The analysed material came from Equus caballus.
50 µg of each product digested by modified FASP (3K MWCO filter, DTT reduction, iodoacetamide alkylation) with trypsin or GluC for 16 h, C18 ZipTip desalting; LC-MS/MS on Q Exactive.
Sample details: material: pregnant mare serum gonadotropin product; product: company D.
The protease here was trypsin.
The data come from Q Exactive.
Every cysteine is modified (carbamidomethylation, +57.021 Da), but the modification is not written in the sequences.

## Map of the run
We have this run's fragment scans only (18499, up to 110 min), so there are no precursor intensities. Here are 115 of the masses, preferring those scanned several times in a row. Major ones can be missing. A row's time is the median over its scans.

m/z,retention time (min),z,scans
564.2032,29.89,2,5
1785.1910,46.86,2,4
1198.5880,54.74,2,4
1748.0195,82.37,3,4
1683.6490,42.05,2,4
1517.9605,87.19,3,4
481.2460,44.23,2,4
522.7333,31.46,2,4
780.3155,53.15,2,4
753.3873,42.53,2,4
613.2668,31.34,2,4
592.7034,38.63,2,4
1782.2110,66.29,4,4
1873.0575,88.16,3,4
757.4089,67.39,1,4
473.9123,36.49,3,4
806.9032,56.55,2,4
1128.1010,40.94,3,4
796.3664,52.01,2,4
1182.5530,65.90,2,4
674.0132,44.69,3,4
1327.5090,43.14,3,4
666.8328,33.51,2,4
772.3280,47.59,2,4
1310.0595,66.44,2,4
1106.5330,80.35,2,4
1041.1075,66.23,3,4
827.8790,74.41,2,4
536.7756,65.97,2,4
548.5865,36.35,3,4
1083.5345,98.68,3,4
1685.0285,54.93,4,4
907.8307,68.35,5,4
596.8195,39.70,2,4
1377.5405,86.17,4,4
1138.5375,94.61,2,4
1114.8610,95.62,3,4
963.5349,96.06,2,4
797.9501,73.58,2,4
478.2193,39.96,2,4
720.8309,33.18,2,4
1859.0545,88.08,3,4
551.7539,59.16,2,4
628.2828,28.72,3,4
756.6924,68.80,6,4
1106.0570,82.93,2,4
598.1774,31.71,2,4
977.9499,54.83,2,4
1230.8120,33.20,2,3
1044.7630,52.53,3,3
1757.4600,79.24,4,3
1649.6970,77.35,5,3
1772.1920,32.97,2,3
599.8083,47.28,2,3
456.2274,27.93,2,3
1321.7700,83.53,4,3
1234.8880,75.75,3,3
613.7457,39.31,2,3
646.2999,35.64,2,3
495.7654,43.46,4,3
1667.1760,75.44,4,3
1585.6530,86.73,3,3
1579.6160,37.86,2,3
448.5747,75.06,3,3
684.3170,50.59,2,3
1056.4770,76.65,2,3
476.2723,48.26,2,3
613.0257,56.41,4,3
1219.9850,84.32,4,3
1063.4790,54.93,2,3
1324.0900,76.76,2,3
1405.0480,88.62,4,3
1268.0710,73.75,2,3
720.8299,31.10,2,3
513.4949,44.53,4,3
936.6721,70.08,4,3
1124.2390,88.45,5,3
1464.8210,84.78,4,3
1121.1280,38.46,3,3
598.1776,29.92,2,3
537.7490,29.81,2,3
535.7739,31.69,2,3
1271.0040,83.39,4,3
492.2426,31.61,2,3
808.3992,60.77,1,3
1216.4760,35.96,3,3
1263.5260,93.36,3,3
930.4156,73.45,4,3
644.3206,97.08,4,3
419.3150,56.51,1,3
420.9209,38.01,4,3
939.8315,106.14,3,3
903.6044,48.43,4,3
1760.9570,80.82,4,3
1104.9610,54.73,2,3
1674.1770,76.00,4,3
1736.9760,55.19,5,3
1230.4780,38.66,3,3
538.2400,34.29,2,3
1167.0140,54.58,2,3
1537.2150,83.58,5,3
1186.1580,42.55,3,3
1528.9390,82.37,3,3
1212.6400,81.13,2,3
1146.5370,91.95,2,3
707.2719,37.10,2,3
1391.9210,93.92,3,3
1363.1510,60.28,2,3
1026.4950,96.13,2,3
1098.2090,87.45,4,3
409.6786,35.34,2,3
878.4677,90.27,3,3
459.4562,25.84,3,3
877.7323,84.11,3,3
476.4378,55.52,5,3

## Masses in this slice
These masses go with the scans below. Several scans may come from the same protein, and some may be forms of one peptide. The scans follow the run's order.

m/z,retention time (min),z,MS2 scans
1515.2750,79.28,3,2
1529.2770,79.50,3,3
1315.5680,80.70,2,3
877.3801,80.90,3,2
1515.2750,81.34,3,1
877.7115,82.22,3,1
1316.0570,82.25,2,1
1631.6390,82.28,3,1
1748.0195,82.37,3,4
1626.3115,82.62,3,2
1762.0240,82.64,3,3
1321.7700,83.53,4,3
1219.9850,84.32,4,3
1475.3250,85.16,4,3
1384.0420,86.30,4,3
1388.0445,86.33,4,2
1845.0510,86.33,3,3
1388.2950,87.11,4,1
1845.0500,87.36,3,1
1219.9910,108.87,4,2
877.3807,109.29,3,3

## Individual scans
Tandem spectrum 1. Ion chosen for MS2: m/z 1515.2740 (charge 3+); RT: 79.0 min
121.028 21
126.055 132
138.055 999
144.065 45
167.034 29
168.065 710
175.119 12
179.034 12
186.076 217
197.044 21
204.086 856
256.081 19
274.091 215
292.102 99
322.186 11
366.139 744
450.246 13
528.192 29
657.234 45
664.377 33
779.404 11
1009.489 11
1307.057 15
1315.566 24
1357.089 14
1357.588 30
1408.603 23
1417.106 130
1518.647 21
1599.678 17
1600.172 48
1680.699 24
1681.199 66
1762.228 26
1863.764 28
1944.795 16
Peptide call: TYQASYFYCDAN[Glycan:HexNAc4Hex5NeuAc1]HTEDTIQFR (90%)
Peak identities:
138.055 ox HexNAc fragment
144.065 ox HexNAc fragment
168.065 ox HexNAc-2H2O
175.119 y1
186.076 ox HexNAc-H2O
204.086 ox HexNAc
274.091 ox NeuAc-H2O
292.102 ox NeuAc
322.186 y2
366.139 ox HexHexNAc
450.246 y3
528.192 ox Hex2HexNAc
657.234 ox HexHexNAcNeuAc
664.377 y5
779.404 y6
1009.489 y8
1315.566 Y0++
1417.106 Y1++
1518.647 Y2++
1599.678 Y3++
1600.172 Y3++ iso1
1680.699 Y4++
1681.199 Y4++ iso1

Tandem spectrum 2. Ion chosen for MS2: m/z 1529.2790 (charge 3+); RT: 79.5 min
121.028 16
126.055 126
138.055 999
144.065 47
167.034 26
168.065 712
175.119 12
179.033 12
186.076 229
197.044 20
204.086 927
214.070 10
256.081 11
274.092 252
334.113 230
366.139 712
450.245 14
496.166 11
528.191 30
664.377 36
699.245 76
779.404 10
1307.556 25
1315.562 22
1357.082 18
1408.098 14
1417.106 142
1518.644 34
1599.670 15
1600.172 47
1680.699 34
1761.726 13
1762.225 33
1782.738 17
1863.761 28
Peptide call: TYQASYFYCDANHTEDTIQFR plus an N-glycan near 1956 Da; its composition is open (90%)
Peak identities:
138.055 ox HexNAc fragment
144.065 ox HexNAc fragment
168.065 ox HexNAc-2H2O
175.119 y1
186.076 ox HexNAc-H2O
204.086 ox HexNAc
366.139 ox HexHexNAc
450.245 y3
528.191 ox Hex2HexNAc
664.377 y5
779.404 y6
1315.562 Y0++
1417.106 Y1++
1518.644 Y2++
1599.670 Y3++
1600.172 Y3++ iso1
1680.699 Y4++
1761.726 Y5++
1762.225 Y5++ iso1

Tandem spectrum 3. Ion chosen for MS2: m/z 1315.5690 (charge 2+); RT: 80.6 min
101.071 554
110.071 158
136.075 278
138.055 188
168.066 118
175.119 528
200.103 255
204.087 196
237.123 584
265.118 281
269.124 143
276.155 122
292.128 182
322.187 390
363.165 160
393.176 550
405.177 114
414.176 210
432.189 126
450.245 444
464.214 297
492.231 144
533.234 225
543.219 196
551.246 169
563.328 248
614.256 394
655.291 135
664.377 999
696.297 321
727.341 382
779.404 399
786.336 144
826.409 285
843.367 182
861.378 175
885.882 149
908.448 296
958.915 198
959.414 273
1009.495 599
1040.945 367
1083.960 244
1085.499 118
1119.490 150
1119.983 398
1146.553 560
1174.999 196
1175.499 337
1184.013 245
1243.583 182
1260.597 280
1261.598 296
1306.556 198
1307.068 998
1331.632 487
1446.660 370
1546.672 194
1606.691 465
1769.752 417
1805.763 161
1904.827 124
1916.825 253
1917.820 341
Peptide call: TYQASYFYCDANHTEDTIQFR (99%)
Peak identities:
101.071 imm(Q)
110.071 imm(H)
136.075 imm(Y)
175.119 y1
200.103 int(QA)
237.123 a2
265.118 b2
292.128 int(YQ)
322.187 y2
363.165 int(YQA)
393.176 b3
450.245 y3
464.214 b4
533.234 b5-H2O
551.246 b5
563.328 y4
664.377 y5
696.297 b6-H2O
779.404 y6
843.367 b7-H2O
861.378 b7
908.448 y7
958.915 y15++
959.414 y15++ iso1
1009.495 y8
1083.960 y17++
1119.490 y18++
1146.553 y9
1174.999 y19-NH3++
1175.499 y19-NH3++ iso1
1260.597 y10
1261.598 y10 iso1
1306.556 precursor-H2O++
1331.632 y11
1446.660 y12
1606.691 y13
1769.752 y14
1916.825 y15
1917.820 y15 iso1
Another precursor seems to contribute: EFHEAIVCVGMDKSEIMYTDEK (2+, m/z 1316.09): y2 276.155, b3 414.176, y4 492.231, b4 543.219, b5 614.256, y5 655.291, b6 727.341, y6 786.336, b7 826.409, y10 1243.583, y13 1546.672, y15 1805.763

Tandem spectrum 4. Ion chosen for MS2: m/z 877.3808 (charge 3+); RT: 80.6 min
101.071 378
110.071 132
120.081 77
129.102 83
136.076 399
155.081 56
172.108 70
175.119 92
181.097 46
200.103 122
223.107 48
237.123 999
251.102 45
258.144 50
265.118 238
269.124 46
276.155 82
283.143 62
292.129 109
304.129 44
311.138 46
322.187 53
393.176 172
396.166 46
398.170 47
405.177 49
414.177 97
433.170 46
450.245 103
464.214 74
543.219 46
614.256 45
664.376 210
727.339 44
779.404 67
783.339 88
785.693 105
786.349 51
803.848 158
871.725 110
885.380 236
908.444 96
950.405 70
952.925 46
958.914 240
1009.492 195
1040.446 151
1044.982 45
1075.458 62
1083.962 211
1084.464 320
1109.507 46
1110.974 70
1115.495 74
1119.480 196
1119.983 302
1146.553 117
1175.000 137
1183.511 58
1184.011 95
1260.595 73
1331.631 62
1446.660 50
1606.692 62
Same neutral mass as scan 3, in a different charge state and at about the same time. Recurring here: that scan's y9, y10, y11, y12, y13, y15++, y17++ and y18++.
Peptide call: TYQASYFYCDANHTEDTIQFR (99%)
Peak identities:
101.071 imm(Q)
110.071 imm(H)
120.081 imm(F)
136.076 imm(Y)
172.108 int(QA-CO)
175.119 y1
200.103 int(QA)
223.107 int(SY-CO)
237.123 a2
251.102 int(SY)
265.118 b2
283.143 int(YF-CO)
292.129 int(YQ)
311.138 int(YF)
322.187 y2
393.176 b3
398.170 int(SYF)
450.245 y3
464.214 b4
664.376 y5
779.404 y6
803.848 y13++
885.380 y14++
908.444 y7
950.405 y15-NH3++
958.914 y15++
1009.492 y8
1040.446 y16++
1075.458 y17-NH3++
1083.962 y17++
1084.464 y17++ iso1
1110.974 y18-NH3++
1119.480 y18++
1119.983 y18++ iso1
1146.553 y9
1175.000 y19-NH3++
1183.511 y19++
1184.011 y19++ iso1
1260.595 y10
1331.631 y11
1446.660 y12
1606.692 y13
Another precursor seems to contribute: EFHEAIVCVGMDKSEIMYTDEK (3+, m/z 877.73): y2 276.155, b3 414.177, b4 543.219, b5 614.256, b6 727.339, y9 1115.495

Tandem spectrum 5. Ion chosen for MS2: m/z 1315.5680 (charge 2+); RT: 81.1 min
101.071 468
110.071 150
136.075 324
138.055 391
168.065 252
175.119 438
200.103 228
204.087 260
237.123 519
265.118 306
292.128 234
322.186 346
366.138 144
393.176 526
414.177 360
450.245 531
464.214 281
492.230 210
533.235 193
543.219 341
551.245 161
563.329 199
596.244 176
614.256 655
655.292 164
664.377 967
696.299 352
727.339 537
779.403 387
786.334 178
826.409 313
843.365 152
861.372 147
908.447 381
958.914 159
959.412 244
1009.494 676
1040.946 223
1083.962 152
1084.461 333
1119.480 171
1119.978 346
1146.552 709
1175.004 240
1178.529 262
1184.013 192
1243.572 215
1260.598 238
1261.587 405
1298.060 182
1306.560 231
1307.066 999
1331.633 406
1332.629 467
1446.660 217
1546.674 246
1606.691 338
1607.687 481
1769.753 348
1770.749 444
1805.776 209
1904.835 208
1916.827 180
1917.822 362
The same neutral mass as scan 4, at another charge. Recurring here: that scan's y9, y10, y11, y12, y13, y15++, y17++ and y18++.
Peptide call: TYQASYFYCDANHTEDTIQFR (99%)
Peak identities:
101.071 imm(Q)
110.071 imm(H)
136.075 imm(Y)
175.119 y1
200.103 int(QA)
237.123 a2
265.118 b2
292.128 int(YQ)
322.186 y2
393.176 b3
450.245 y3
464.214 b4
533.235 b5-H2O
551.245 b5
563.329 y4
664.377 y5
696.299 b6-H2O
779.403 y6
843.365 b7-H2O
861.372 b7
908.447 y7
958.914 y15++
959.412 y15++ iso1
1009.494 y8
1083.962 y17++
1084.461 y17++ iso1
1119.480 y18++
1119.978 y18++ iso1
1146.552 y9
1175.004 y19-NH3++
1243.572 y10-NH3
1260.598 y10
1306.560 precursor-H2O++
1331.633 y11
1332.629 y11 iso1
1446.660 y12
1606.691 y13
1607.687 y13 iso1
1769.753 y14
1770.749 y14 iso1
1916.827 y15
1917.822 y15 iso1
Another precursor seems to contribute: EFHEAIVCVGMDKSEIMYTDEK (2+, m/z 1316.10): b3 414.177, y4 492.230, b4 543.219, b5 614.256, y5 655.292, b6 727.339, y6 786.334, b7 826.409, y13 1546.674, y15 1805.776, y16 1904.835

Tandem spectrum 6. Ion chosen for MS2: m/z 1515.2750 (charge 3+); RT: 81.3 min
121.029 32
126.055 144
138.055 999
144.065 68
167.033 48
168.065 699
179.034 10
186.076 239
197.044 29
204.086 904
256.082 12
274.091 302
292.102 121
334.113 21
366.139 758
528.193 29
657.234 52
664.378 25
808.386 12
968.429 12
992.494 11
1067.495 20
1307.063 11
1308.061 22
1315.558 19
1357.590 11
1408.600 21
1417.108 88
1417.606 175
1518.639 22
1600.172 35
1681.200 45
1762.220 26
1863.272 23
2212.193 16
Peptide call: not identified

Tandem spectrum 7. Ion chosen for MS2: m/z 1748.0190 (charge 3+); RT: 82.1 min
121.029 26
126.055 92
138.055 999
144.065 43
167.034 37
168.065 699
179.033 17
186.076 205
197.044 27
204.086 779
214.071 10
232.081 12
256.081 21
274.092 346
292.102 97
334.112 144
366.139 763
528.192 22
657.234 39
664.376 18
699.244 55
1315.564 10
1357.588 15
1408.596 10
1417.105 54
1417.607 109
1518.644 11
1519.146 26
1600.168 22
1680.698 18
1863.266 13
Peptide call: no peptide assigned

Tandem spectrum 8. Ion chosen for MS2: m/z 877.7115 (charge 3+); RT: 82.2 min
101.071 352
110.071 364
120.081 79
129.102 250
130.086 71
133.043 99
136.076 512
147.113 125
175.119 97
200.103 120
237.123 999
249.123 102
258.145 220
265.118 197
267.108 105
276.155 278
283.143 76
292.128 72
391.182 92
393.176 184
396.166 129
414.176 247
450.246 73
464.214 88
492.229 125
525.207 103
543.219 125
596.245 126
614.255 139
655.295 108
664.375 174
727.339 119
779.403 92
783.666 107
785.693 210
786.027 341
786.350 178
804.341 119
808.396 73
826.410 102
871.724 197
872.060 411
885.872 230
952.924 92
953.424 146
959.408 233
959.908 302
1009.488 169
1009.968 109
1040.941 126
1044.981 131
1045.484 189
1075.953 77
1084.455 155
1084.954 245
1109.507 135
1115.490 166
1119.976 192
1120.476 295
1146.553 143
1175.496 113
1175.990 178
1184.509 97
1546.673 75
Compared with scan 3, this peptide measures about 0.99 Da heavier. Recurring here: scan 3's b3, b4, y1, y3, y5, y6, y8 and y9. Moved by the same mass, divided by the ion's charge: that scan's y15++ to 959.408, y17++ to 1084.455, y18++ to 1119.976.
Peptide call: TYQASYFYCDAN[Deamidated]HTEDTIQFR (95%)
Peak identities:
101.071 imm(Q)
110.071 imm(H)
120.081 imm(F)
133.043 imm(C(cam))
136.076 imm(Y)
175.119 y1
237.123 a2
265.118 b2
393.176 b3
450.246 y3
464.214 b4
664.375 y5
779.403 y6
804.341 y13++
885.872 y14++
959.408 y15++
959.908 y15++ iso1
1009.488 y8
1040.941 y16++
1084.455 y17++
1084.954 y17++ iso1
1119.976 y18++
1120.476 y18++ iso1
1146.553 y9
1175.496 y19-NH3++
1175.990 y19-NH3++ iso1

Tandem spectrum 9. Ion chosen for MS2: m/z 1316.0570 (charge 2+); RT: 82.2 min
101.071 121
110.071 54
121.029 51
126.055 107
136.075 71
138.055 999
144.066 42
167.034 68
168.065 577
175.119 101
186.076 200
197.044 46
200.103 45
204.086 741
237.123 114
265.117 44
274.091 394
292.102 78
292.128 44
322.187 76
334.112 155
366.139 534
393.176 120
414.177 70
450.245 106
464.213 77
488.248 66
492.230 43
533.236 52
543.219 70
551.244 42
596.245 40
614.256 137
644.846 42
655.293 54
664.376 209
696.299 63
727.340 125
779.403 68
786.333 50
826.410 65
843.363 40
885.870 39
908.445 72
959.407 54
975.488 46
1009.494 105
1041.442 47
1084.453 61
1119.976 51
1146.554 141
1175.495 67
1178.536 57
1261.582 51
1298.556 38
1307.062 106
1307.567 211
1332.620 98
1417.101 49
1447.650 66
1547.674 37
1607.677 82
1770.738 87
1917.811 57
The same neutral mass as scan 8, at another charge and at about the same time. The peaks in common include scan 8's y5, y6, y8, y9, y14++, y15++, y17++ and y18++.
Peptide call: TYQASYFYCDAN[Deamidated]HTEDTIQFR (99%)
Peak identities:
101.071 imm(Q)
110.071 imm(H)
136.075 imm(Y)
175.119 y1
237.123 a2
265.117 b2
322.187 y2
393.176 b3
450.245 y3
464.213 b4
533.236 b5-H2O
551.244 b5
664.376 y5
696.299 b6-H2O
779.403 y6
843.363 b7-H2O
885.870 y14++
908.445 y7
959.407 y15++
1009.494 y8
1084.453 y17++
1119.976 y18++
1146.554 y9
1175.495 y19-NH3++
1261.582 y10
1307.062 precursor-H2O++
1307.567 precursor-H2O++ iso1
1332.620 y11
1447.650 y12
1607.677 y13
1770.738 y14
1917.811 y15

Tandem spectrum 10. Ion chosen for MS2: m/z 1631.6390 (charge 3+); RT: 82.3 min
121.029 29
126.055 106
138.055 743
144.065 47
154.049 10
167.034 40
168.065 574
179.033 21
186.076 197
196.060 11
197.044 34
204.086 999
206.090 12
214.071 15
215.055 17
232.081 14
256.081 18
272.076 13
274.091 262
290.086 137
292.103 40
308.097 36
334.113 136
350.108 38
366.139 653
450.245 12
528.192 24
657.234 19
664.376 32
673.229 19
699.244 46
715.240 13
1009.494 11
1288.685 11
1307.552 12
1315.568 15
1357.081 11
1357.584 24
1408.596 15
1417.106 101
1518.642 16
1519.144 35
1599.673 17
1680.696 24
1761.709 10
Peptide call: no confident match

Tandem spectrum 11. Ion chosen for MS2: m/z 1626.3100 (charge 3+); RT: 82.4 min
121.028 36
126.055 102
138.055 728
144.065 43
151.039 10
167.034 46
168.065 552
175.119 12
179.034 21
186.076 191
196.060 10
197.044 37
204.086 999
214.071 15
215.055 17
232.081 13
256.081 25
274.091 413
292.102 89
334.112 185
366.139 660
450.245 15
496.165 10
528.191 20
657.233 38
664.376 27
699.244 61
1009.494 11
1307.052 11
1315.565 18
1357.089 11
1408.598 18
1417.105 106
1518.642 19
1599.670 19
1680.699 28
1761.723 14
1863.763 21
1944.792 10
Peptide call: TYQASYFYCDAN[Glycan:HexNAc5Hex4NeuAc2]HTEDTIQFR with an M+1 precursor (90%)
Peak identities:
138.055 ox HexNAc fragment
144.065 ox HexNAc fragment
168.065 ox HexNAc-2H2O
175.119 y1
186.076 ox HexNAc-H2O
204.086 ox HexNAc
274.091 ox NeuAc-H2O
292.102 ox NeuAc
366.139 ox HexHexNAc
450.245 y3
528.191 ox Hex2HexNAc
657.233 ox HexHexNAcNeuAc
664.376 y5
1009.494 y8
1315.565 Y0++
1417.105 Y1++
1518.642 Y2++
1599.670 Y3++
1680.699 Y4++
1761.723 Y5++

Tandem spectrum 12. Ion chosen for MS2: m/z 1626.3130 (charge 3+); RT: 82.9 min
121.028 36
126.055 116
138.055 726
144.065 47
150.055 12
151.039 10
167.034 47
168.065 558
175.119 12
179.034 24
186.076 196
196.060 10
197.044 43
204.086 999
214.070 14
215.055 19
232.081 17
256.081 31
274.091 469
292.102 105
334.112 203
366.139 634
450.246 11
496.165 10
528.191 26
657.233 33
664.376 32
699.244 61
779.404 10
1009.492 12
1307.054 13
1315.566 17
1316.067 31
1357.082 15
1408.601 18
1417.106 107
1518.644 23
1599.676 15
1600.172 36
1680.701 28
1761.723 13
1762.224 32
Peptide call: TYQASYFYCDAN[Glycan:HexNAc5Hex4NeuAc2]HTEDTIQFR with an M+1 precursor (90%)
Peak identities:
138.055 ox HexNAc fragment
144.065 ox HexNAc fragment
168.065 ox HexNAc-2H2O
175.119 y1
186.076 ox HexNAc-H2O
204.086 ox HexNAc
274.091 ox NeuAc-H2O
292.102 ox NeuAc
366.139 ox HexHexNAc
450.246 y3
528.191 ox Hex2HexNAc
657.233 ox HexHexNAcNeuAc
664.376 y5
779.404 y6
1009.492 y8
1315.566 Y0++
1316.067 Y0++ iso1
1417.106 Y1++
1518.644 Y2++
1599.676 Y3++
1600.172 Y3++ iso1
1680.701 Y4++
1761.723 Y5++
1762.224 Y5++ iso1

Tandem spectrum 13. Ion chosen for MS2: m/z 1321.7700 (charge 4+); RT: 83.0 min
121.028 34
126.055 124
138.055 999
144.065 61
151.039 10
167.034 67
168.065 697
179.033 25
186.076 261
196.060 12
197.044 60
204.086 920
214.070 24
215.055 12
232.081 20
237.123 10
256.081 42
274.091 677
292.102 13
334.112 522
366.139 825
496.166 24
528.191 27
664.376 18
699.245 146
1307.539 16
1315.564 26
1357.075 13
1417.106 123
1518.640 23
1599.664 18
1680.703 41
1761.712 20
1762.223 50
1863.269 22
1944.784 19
Peptide call: no reliable match

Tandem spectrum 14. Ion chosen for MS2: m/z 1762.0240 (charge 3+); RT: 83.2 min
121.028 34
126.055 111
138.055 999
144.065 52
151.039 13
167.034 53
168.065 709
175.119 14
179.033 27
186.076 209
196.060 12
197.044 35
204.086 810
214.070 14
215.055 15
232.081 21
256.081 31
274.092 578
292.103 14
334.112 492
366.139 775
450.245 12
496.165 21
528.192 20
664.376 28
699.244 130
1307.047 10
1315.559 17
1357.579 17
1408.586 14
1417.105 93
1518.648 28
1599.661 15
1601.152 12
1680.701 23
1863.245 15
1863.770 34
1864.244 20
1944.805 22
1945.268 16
Peptide call: no confident match

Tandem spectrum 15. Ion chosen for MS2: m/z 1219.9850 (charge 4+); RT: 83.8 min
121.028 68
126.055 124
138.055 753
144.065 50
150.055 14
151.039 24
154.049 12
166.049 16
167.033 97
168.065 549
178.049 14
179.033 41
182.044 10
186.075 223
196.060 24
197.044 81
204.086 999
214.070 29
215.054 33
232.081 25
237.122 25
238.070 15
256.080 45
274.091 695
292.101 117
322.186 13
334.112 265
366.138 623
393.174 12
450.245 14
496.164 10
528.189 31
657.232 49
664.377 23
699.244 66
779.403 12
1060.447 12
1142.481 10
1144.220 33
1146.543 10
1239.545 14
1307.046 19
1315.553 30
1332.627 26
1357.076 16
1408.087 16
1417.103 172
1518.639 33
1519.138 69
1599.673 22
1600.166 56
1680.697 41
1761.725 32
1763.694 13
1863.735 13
Peptide call: TYQASYFYCDAN[Glycan:HexNAc5Hex4NeuAc2]HTEDTIQFR with an M+1 precursor (90%)
Peak identities:
138.055 ox HexNAc fragment
144.065 ox HexNAc fragment
168.065 ox HexNAc-2H2O
186.075 ox HexNAc-H2O
204.086 ox HexNAc
237.122 a2
274.091 ox NeuAc-H2O
292.101 ox NeuAc
322.186 y2
366.138 ox HexHexNAc
393.174 b3
450.245 y3
528.189 ox Hex2HexNAc
657.232 ox HexHexNAcNeuAc
664.377 y5
779.403 y6
1146.543 y9
1315.553 Y0++
1417.103 Y1++
1518.639 Y2++
1519.138 Y2++ iso1
1599.673 Y3++
1600.166 Y3++ iso1
1680.697 Y4++
1761.725 Y5++

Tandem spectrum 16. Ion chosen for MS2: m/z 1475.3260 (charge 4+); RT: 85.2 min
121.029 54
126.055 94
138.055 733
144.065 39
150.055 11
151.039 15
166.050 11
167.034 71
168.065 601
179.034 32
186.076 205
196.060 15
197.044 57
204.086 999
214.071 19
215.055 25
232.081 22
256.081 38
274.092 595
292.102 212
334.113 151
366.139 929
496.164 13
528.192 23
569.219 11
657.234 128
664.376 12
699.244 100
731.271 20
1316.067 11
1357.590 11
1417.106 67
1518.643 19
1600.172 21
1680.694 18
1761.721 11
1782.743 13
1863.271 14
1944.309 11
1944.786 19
Peptide call: no confident match

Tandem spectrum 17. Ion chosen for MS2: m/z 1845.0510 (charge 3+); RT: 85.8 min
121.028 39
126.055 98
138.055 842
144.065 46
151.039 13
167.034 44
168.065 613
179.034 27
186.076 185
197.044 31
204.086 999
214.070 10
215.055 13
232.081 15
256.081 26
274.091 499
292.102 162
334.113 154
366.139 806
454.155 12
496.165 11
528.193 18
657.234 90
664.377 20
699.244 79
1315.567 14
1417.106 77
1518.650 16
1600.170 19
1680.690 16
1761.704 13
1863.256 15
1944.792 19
Peptide call: not identified

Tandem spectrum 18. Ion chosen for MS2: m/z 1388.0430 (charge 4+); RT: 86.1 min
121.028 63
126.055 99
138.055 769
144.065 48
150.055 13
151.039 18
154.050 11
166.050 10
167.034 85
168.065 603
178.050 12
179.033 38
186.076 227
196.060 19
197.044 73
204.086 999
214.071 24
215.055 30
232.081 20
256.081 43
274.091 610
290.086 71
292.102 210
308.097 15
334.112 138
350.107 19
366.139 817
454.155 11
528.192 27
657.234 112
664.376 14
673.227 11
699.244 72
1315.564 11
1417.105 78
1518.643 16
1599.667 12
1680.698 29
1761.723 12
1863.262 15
Peptide call: none found

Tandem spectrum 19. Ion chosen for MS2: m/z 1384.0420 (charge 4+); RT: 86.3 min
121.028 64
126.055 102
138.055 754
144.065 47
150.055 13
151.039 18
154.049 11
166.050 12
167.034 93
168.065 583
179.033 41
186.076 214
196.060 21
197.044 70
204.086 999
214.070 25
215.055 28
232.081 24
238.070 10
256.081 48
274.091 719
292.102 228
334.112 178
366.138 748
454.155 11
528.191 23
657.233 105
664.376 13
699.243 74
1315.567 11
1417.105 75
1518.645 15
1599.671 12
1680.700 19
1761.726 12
Peptide call: no reliable match

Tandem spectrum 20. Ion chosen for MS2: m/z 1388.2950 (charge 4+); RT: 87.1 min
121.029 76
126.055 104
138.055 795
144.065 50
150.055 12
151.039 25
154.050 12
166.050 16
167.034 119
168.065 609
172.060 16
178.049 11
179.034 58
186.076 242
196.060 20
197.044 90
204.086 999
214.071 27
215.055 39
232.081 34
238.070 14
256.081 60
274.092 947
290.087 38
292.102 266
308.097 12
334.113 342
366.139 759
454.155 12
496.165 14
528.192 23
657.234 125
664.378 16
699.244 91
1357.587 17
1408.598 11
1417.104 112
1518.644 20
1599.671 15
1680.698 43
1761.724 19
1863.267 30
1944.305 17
Peptide call: unknown

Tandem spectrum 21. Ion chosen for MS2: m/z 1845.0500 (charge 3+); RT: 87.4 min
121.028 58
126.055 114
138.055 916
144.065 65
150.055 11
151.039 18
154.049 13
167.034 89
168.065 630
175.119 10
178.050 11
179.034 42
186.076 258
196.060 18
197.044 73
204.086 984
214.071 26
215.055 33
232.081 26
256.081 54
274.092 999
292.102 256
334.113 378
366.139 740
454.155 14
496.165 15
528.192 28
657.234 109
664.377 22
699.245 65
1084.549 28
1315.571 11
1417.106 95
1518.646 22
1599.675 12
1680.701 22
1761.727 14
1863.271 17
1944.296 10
Peptide call: no reliable match

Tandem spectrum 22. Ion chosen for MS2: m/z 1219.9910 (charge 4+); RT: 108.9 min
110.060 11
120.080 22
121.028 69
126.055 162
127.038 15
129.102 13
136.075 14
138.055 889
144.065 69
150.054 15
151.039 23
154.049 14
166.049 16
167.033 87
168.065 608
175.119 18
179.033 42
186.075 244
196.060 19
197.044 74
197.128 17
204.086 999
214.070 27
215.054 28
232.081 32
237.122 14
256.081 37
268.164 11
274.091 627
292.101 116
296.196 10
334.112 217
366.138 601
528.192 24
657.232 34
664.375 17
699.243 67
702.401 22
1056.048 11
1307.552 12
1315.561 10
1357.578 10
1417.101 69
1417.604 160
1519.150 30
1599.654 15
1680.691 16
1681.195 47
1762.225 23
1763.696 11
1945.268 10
Peptide call: unidentified

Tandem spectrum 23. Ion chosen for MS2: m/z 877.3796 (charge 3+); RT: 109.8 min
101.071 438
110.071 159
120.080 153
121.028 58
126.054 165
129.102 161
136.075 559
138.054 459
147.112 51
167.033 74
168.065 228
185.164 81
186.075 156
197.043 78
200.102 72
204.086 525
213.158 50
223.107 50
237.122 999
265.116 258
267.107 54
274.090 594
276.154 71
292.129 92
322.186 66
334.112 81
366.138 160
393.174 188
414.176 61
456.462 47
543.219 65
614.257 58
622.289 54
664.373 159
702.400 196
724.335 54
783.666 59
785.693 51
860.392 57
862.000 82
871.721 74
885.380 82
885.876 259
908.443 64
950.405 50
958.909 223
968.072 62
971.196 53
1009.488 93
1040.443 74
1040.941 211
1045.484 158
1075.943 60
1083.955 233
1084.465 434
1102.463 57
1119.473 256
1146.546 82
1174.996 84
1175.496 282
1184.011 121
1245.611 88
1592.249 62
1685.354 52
The same precursor as scan 4, but 29 min later. Shared peaks include that scan's y7, y8, y9, y14++, y15++, y16++, y17++ and y18++.
Peptide call: TYQASYFYCDANHTEDTIQFR (99%)
Peak identities:
101.071 imm(Q)
110.071 imm(H)
120.080 imm(F)
136.075 imm(Y)
237.122 a2
265.116 b2
322.186 y2
393.174 b3
622.289 y10-NH3++
664.373 y5
885.380 y14++
908.443 y7
950.405 y15-NH3++
958.909 y15++
1009.488 y8
1040.443 y16++
1083.955 y17++
1084.465 y17++ iso1
1119.473 y18++
1146.546 y9
1174.996 y19-NH3++

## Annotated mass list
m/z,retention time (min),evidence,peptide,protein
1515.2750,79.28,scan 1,TYQASYFYCDAN[Glycan:HexNAc4Hex5NeuAc1]HTEDTIQFR,Lipocalin/cytosolic fatty-acid binding domain-containing protein (A0A9L0RPN5)
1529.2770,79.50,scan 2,TYQASYFYCDANHTEDTIQFR carrying about 1956 Da of N-glycan of unsettled composition,Lipocalin/cytosolic fatty-acid binding domain-containing protein (A0A9L0RPN5)
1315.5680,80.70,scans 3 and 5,TYQASYFYCDANHTEDTIQFR,Lipocalin/cytosolic fatty-acid binding domain-containing protein (A0A9L0RPN5)
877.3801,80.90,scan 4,TYQASYFYCDANHTEDTIQFR,Lipocalin/cytosolic fatty-acid binding domain-containing protein (A0A9L0RPN5)
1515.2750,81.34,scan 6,unlabelled,-
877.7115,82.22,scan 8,TYQASYFYCDAN[Deamidated]HTEDTIQFR,Lipocalin/cytosolic fatty-acid binding domain-containing protein (A0A9L0RPN5)
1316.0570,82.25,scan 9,TYQASYFYCDAN[Deamidated]HTEDTIQFR,Lipocalin/cytosolic fatty-acid binding domain-containing protein (A0A9L0RPN5)
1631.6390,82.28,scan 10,unlabelled,-
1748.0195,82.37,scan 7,unlabelled,-
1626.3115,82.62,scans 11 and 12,TYQASYFYCDAN[Glycan:HexNAc5Hex4NeuAc2]HTEDTIQFR with an M+1 precursor,Lipocalin/cytosolic fatty-acid binding domain-containing protein (A0A9L0RPN5)
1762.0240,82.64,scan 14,unlabelled,-
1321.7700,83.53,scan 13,unlabelled,-
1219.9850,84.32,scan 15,TYQASYFYCDAN[Glycan:HexNAc5Hex4NeuAc2]HTEDTIQFR with an M+1 precursor,Lipocalin/cytosolic fatty-acid binding domain-containing protein (A0A9L0RPN5)
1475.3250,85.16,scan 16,unlabelled,-
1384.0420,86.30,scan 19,unlabelled,-
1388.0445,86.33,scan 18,unlabelled,-
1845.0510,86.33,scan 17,unlabelled,-
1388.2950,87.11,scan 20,unlabelled,-
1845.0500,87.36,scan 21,unlabelled,-
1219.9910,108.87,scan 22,unlabelled,-
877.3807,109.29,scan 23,TYQASYFYCDANHTEDTIQFR,Lipocalin/cytosolic fatty-acid binding domain-containing protein (A0A9L0RPN5)